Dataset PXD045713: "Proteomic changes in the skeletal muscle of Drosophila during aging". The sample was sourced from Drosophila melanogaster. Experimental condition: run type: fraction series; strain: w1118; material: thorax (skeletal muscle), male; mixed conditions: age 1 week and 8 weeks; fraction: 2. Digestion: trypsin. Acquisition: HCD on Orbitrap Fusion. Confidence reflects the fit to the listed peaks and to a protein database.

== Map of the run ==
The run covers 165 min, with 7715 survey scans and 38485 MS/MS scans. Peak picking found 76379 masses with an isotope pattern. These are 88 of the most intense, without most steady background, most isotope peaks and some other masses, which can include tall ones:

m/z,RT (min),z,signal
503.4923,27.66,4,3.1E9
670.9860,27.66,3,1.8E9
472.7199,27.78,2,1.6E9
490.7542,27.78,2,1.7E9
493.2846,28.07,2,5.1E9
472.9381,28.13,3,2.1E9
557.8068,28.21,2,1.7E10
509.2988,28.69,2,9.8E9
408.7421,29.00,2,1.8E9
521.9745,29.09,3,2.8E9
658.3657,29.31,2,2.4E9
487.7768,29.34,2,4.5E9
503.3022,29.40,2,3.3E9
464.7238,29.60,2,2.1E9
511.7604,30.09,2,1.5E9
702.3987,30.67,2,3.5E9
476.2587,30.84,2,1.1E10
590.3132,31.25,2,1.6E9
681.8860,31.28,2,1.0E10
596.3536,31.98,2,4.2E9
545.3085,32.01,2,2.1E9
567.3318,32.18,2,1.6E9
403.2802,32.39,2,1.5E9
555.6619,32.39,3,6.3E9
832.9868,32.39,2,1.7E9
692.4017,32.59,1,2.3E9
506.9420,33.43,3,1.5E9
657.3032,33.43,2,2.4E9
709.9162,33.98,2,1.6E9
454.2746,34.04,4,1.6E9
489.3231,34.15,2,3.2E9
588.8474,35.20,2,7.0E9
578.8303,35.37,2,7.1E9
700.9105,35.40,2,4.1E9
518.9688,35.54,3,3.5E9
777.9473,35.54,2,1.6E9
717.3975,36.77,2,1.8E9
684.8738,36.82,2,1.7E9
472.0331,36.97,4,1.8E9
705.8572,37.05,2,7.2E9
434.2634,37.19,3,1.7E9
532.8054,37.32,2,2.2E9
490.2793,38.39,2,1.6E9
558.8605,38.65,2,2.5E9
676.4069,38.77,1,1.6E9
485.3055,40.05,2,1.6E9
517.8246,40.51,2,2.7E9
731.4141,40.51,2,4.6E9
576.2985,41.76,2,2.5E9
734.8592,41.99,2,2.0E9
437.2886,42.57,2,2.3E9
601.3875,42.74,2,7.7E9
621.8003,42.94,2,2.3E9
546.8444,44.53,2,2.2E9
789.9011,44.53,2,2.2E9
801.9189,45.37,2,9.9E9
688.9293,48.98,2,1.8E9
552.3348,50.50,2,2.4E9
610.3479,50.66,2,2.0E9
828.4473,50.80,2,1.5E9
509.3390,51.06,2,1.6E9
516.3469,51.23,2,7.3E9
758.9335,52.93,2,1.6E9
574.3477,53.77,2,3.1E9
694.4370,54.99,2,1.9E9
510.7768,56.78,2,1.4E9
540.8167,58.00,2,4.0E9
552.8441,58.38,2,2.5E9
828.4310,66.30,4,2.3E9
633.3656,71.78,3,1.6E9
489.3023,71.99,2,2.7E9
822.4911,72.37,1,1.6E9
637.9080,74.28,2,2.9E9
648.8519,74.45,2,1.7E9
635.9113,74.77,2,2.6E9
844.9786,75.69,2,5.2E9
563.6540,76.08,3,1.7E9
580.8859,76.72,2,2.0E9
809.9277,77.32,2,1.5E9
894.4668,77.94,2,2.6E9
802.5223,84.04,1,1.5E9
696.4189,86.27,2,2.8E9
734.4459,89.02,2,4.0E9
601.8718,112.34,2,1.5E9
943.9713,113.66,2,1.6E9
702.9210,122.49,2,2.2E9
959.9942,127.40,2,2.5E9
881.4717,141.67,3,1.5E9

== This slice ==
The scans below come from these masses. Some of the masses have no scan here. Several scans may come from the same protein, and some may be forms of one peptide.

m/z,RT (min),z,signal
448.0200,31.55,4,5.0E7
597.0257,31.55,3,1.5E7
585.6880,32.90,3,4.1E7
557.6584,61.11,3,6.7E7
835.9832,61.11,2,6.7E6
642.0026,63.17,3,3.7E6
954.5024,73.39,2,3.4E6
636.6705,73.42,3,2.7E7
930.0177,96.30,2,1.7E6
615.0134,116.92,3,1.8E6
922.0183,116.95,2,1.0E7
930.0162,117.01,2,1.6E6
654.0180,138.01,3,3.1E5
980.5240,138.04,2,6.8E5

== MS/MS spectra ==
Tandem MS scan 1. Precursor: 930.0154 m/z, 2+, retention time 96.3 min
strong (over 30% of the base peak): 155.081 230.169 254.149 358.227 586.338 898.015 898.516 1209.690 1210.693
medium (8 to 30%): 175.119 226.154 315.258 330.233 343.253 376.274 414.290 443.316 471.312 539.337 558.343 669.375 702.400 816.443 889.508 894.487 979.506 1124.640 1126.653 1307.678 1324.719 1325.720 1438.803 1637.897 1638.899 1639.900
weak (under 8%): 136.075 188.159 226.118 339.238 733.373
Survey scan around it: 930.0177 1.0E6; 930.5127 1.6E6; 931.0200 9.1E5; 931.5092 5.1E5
Peak annotations:
y1	175.119
y10	1126.653
b1	358.227
b2	471.312
b3	586.338
b4	733.373
y11-CH4SO	1209.690
y12-CH4SO	1324.719
b4-CH4SO	669.375
b6-CH4SO	894.487
a1	330.233
a2	443.316
a3	558.343
precursor-CH4SO^2+	898.015
whole tag	230.169
precursor-CH4SO^2+ 13C	898.516
y11-CH4SO 13C	1210.693
y12-CH4SO 13C	1325.720
ID: [+229.1629]-QIDM[+15.9949]PQVNILSSLR - 90%
Protein: GH21490p (Dmel\CG6484, Q7K3P6)

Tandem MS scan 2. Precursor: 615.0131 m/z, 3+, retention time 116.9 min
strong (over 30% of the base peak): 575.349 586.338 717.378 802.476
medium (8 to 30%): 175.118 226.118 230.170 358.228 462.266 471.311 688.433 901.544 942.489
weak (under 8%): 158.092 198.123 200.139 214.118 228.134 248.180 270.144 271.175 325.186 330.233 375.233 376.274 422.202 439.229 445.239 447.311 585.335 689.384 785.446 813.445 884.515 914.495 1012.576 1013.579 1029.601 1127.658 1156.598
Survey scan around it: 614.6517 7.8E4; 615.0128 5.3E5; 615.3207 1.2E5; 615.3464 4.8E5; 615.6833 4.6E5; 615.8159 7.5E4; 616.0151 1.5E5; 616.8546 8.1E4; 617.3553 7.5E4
Against scan 1, the neutral mass is about 16.00 Da lighter. Shared peaks include scan 1's b1, b2, b3 and y1. Shifted by that mass: that scan's b4 to 717.378.
Peak annotations:
y1	175.118
y3	375.233
y4	462.266
y5	575.349
y6	688.433
y7	802.476
y8	901.544
y9	1029.601
b1	358.228
b2	471.311
b3	586.338
b4	717.378
b6	942.489
y1-NH3	158.092
y2-NH3	271.175
y4-NH3	445.239
y7-NH3	785.446
y8-NH3	884.515
y9-NH3	1012.576
a1	330.233
a4	689.384
a6	914.495
int. PQ-CO	198.123
int. QV-CO	200.139
int. VN	214.118
int. PQ	226.118
int. QV	228.134
int. PQV	325.186
int. PQVN	439.229
whole tag	230.170
ID: [+229.1629]-QIDMPQVNILSSLR - 99%
Protein: GH21490p (Dmel\CG6484, Q7K3P6)

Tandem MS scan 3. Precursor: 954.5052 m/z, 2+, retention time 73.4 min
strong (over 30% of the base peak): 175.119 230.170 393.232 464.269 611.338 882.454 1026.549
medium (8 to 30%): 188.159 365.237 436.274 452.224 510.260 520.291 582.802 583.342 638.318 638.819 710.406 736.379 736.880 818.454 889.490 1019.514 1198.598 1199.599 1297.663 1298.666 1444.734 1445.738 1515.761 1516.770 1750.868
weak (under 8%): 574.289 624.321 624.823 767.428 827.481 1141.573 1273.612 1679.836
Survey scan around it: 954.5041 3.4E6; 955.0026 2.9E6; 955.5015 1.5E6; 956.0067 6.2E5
Peak annotations:
y1	175.119
y4	520.291
y7	818.454
y8	889.490
y9	1026.549
y10	1141.573
y11	1198.598
y12	1297.663
y13	1444.734
y14	1515.761
b1	393.232
b2	464.269
b3	611.338
b4	710.406
b5	767.428
b6	882.454
b7	1019.514
b7^2+	510.260
b9^2+	574.289
b10^2+	638.318
b12-H2O^2+	736.379
a1	365.237
a2	436.274
a3	583.342
whole tag	230.170
b10^2+ 13C	638.819
b12-H2O^2+ 13C	736.880
y11 13C	1199.599
y12 13C	1298.666
y13 13C	1445.738
y14 13C	1516.770
ID: [+229.1629]-YAFVGDHAGQITMLR - 99%
Protein: LD41958p (Wdfy2, Q9VKW1)

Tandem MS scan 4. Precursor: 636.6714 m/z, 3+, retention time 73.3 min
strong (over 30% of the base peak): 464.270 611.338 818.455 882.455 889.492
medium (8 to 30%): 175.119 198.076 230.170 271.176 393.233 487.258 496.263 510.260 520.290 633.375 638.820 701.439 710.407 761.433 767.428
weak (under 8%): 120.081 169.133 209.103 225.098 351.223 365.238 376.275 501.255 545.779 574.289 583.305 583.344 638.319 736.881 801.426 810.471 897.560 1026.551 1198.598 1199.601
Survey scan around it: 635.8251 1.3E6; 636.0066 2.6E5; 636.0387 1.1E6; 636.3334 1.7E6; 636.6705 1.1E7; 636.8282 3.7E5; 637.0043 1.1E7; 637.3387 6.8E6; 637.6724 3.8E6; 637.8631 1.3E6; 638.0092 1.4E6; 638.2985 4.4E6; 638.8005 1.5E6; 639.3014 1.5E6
The same neutral mass as scan 3, in a different charge state and at about the same time. The peaks in common include that scan's b9^2+, b10^2+, y1, y4, y7, y8, y9 and y11.
Peak annotations:
y1	175.119
y4	520.290
y5	633.375
y6	761.433
y7	818.455
y8	889.492
y9	1026.551
y11	1198.598
b1	393.233
b2	464.270
b3	611.338
b4	710.407
b5	767.428
b6	882.455
b7^2+	510.260
b8^2+	545.779
b9^2+	574.289
b10^2+	638.319
y2-NH3	271.176
y7-NH3	801.426
b7-H2O^2+	501.255
a1	365.238
a3	583.344
int. HA	209.103
immonium F	120.081
whole tag	230.170
b10^2+ 13C	638.820
y11 13C	1199.601
ID: [+229.1629]-YAFVGDHAGQITMLR - 99%
Protein: LD41958p (Wdfy2, Q9VKW1)

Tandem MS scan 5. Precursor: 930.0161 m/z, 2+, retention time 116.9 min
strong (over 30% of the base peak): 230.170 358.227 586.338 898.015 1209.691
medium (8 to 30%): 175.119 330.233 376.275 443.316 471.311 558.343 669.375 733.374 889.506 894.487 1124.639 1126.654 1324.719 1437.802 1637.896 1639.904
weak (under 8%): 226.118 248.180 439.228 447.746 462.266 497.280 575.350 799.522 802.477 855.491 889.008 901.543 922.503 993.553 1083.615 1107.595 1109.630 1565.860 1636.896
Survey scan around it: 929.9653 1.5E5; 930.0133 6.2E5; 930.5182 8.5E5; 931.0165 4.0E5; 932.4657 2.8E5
Same precursor as scan 1, but 21 min later. Recurring here: that scan's b1, b2, b3, b4, y1 and y10.
Peak annotations:
y1	175.119
y4	462.266
y5	575.350
y7	802.477
y8	901.543
y10	1126.654
b1	358.227
b2	471.311
b3	586.338
b4	733.374
y10-NH3	1109.630
y11-CH4SO	1209.691
y12-CH4SO	1324.719
y13-CH4SO	1437.802
b4-CH4SO	669.375
b6-CH4SO	894.487
b7-CH4SO	993.553
b8-CH4SO	1107.595
a1	330.233
a2	443.316
a3	558.343
precursor-CH4SO^2+	898.015
int. PQVN	439.228
whole tag	230.170
ID: [+229.1629]-QIDM[+15.9949]PQVNILSSLR - 99%
Protein: GH21490p (Dmel\CG6484, Q7K3P6)

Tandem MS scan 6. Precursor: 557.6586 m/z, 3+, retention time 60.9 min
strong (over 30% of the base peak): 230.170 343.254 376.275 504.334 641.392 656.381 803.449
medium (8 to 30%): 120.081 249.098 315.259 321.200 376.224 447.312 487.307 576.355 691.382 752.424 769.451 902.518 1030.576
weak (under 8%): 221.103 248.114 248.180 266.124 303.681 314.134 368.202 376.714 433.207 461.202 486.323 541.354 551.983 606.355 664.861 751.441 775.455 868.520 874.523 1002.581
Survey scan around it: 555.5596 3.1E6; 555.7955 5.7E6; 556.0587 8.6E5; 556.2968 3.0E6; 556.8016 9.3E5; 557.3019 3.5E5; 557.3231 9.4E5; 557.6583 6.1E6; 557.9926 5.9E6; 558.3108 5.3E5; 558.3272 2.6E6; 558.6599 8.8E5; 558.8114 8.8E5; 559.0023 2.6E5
Peak annotations:
y1	376.275
y2	504.334
y3	641.392
y3^2+	321.200
y4	769.451
y5	868.520
y9^2+	664.861
b1	343.254
b3	541.354
b4	656.381
b5	803.449
b6	902.518
b7	1030.576
y2-H2O	486.323
y2-NH3	487.307
y4-H2O	751.441
y4-NH3	752.424
y4-NH3^2+	376.714
a1	315.259
a5	775.455
a6	874.523
a7	1002.581
precursor-NH3^3+	551.983
int. QH	266.124
int. PTD	314.134
int. PTDF	461.202
immonium F	120.081
whole tag	230.170
ID: [+229.1629]-LPTDFVQHQK[+229.1629] - 99%
Protein: Xaa-Pro aminopeptidase ApepP (ApepP, Q9VJG0)

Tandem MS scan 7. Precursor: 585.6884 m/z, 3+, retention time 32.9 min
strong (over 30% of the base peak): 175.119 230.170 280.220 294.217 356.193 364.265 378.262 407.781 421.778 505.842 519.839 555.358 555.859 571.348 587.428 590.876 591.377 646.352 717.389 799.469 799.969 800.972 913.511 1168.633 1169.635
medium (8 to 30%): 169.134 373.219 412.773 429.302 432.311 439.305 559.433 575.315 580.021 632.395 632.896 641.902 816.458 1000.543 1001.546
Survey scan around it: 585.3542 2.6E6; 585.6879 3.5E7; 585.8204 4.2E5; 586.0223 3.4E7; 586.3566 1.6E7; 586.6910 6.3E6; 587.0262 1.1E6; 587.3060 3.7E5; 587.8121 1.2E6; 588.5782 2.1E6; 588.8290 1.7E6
Peak annotations:
y1	175.119
y3	373.219
y5	575.315
y6	646.352
y7	717.389
y8	816.458
y9	913.511
y10	1000.543
y12	1168.633
b1	587.428
b1^2+	294.217
b3^2+	378.262
b4^2+	421.778
b6^2+	519.839
b7^2+	555.358
b8^2+	590.876
y3-NH3	356.193
b4-H2O^2+	412.773
b9-H2O^2+	632.395
a1	559.433
whole tag	230.170
b7^2+ 13C	555.859
b8^2+ 13C	591.377
b9-H2O^2+ 13C	632.896
y10 13C	1001.546
y12 13C	1169.635
ID: [+229.1629]-K[+229.1629]PASPVAATTPTR - 99%
Protein: FI17817p1 (Tango5, Q9W2S1)

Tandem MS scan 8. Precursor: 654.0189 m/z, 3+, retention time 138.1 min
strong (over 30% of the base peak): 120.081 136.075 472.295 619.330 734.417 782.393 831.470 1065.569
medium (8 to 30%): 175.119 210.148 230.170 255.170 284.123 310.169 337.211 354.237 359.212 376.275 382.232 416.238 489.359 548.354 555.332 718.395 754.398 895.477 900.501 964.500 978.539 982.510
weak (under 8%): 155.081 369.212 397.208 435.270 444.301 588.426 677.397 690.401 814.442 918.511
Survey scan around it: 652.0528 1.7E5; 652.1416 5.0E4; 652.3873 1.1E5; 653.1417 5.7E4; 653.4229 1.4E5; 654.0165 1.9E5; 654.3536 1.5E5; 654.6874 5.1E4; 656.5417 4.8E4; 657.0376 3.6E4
Peak annotations:
y1	175.119
y3	435.270
y4	548.354
y5	677.397
y6	734.417
y7	831.470
y7^2+	416.238
y8	978.539
y9	1065.569
b1	359.212
b2	472.295
b3	619.330
b4	782.393
b5	895.477
b6	982.510
y7-NH3	814.442
b3-CH4SO	555.332
b4-CH4SO	718.395
b6-CH4SO	918.511
b6-H2O	964.500
a2	444.301
a4	754.398
int. PG	155.081
int. PGE	284.123
int. PGEI	397.208
immonium F	120.081
immonium Y	136.075
whole tag	230.170
ID: [+229.1629]-EIM[+15.9949]YISFPGEIFLR - 99%
Protein: Amino acid transporter (Eaat1, A0A6H2EJK0)

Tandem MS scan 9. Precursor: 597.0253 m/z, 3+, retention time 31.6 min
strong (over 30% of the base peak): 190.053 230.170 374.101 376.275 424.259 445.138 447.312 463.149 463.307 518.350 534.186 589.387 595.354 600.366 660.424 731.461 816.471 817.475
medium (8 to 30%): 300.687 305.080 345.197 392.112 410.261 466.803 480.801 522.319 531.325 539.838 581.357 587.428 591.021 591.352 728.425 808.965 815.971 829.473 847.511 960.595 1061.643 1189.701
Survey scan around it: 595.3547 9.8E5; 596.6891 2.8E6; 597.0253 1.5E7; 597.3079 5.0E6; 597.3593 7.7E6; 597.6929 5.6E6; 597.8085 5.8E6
Peak annotations:
y1	376.275
y2	463.307
y3	600.366
y3^2+	300.687
y4	728.425
y5	829.473
b1	587.428
b3	847.511
b3^2+	424.259
b4	960.595
b4^2+	480.801
b5	1061.643
b5^2+	531.325
b6	1189.701
b6^2+	595.354
b5-H2O^2+	522.319
precursor-H2O^3+	591.021
precursor-NH3^3+	591.352
whole tag	230.170
ID: [+229.1629]-K[+229.1629]MEITQHSK[+229.1629] - 99%
Protein: Large ribosomal subunit protein eL43 (RpL37A, Q9VMU4)

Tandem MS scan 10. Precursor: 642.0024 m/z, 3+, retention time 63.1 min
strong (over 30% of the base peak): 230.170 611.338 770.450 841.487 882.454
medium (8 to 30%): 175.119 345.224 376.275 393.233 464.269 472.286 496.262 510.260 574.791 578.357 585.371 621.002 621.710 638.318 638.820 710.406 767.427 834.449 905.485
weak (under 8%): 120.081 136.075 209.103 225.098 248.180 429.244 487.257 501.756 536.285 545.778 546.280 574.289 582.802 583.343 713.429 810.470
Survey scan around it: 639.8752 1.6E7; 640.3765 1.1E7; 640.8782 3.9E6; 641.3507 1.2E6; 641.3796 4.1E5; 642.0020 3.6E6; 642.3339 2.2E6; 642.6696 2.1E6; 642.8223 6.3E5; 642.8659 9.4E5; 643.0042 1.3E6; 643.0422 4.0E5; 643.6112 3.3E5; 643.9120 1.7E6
Compared with scan 3, the neutral mass is about 15.99 Da heavier. The peaks in common include scan 3's b3, b4, b5, b6, b7^2+, b9^2+, b10^2+ and y1. Moved by the same mass: that scan's y4 to 536.285, y7 to 834.449, y8 to 905.485.
Peak annotations:
y1	175.119
y4	536.285
y7	834.449
y8	905.485
b1	393.233
b2	464.269
b3	611.338
b4	710.406
b5	767.427
b6	882.454
b7^2+	510.260
b8^2+	545.778
b9^2+	574.289
b10^2+	638.318
y4-CH4SO	472.286
y5-CH4SO	585.371
y6-CH4SO	713.429
y7-CH4SO	770.450
y8-CH4SO	841.487
a3	583.343
int. HA	209.103
immonium F	120.081
immonium Y	136.075
whole tag	230.170
b8^2+ 13C	546.280
b9^2+ 13C	574.791
b10^2+ 13C	638.820
ID: [+229.1629]-YAFVGDHAGQITM[+15.9949]LR - 99%
Protein: LD41958p (Wdfy2, Q9VKW1)

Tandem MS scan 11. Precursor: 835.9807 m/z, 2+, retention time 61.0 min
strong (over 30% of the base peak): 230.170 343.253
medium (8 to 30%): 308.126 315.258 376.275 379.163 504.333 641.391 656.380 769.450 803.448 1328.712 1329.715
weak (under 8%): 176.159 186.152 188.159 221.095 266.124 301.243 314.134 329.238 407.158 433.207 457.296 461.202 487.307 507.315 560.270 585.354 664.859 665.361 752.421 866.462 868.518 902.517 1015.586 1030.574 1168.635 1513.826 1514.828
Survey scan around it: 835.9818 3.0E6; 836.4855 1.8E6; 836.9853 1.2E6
The same neutral mass as scan 6, at another charge and at about the same time. Recurring here: that scan's b6, b7, y1, y2, y3, y4, y5 and y9^2+.
Peak annotations:
y1	376.275
y2	504.333
y3	641.391
y4	769.450
y5	868.518
y6	1015.586
y9	1328.712
y9^2+	664.859
b1	343.253
b4	656.380
b5	803.448
b6	902.517
b7	1030.574
y2-NH3	487.307
y4-NH3	752.421
a1	315.258
int. QH	266.124
int. PTD	314.134
int. PTDF	461.202
int. PTDFV	560.270
whole tag	230.170
y9^2+ 13C	665.361
y9 13C	1329.715
ID: [+229.1629]-LPTDFVQHQK[+229.1629] - 99%
Protein: Xaa-Pro aminopeptidase ApepP (ApepP, Q9VJG0)

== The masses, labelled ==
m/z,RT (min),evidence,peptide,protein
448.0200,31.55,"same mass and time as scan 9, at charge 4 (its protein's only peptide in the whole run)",[+229.1629]-K[+229.1629]MEITQHSK[+229.1629],RpL37A (rests on one peptide)
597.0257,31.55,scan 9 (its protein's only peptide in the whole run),[+229.1629]-K[+229.1629]MEITQHSK[+229.1629],RpL37A (rests on one peptide)
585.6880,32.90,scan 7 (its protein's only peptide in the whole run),[+229.1629]-K[+229.1629]PASPVAATTPTR,Tango5 (rests on one peptide)
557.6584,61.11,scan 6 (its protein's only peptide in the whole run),[+229.1629]-LPTDFVQHQK[+229.1629],ApepP (rests on one peptide)
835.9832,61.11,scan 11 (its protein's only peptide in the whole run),[+229.1629]-LPTDFVQHQK[+229.1629],ApepP (rests on one peptide)
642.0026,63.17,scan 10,[+229.1629]-YAFVGDHAGQITM[+15.9949]LR,Wdfy2
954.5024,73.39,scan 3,[+229.1629]-YAFVGDHAGQITMLR,Wdfy2
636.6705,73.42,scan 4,[+229.1629]-YAFVGDHAGQITMLR,Wdfy2
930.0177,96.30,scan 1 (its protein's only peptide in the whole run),[+229.1629]-QIDM[+15.9949]PQVNILSSLR,GH21490p (Q7K3P6) (rests on one peptide)
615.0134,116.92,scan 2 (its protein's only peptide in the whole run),[+229.1629]-QIDMPQVNILSSLR,GH21490p (Q7K3P6) (rests on one peptide)
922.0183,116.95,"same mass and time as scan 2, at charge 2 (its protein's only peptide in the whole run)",[+229.1629]-QIDMPQVNILSSLR,GH21490p (Q7K3P6) (rests on one peptide)
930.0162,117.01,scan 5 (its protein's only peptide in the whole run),[+229.1629]-QIDM[+15.9949]PQVNILSSLR,GH21490p (Q7K3P6) (rests on one peptide)
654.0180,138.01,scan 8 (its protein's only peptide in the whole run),[+229.1629]-EIM[+15.9949]YISFPGEIFLR,Eaat1 (rests on one peptide)
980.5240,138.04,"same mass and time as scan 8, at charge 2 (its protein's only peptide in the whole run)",[+229.1629]-EIM[+15.9949]YISFPGEIFLR,Eaat1 (rests on one peptide)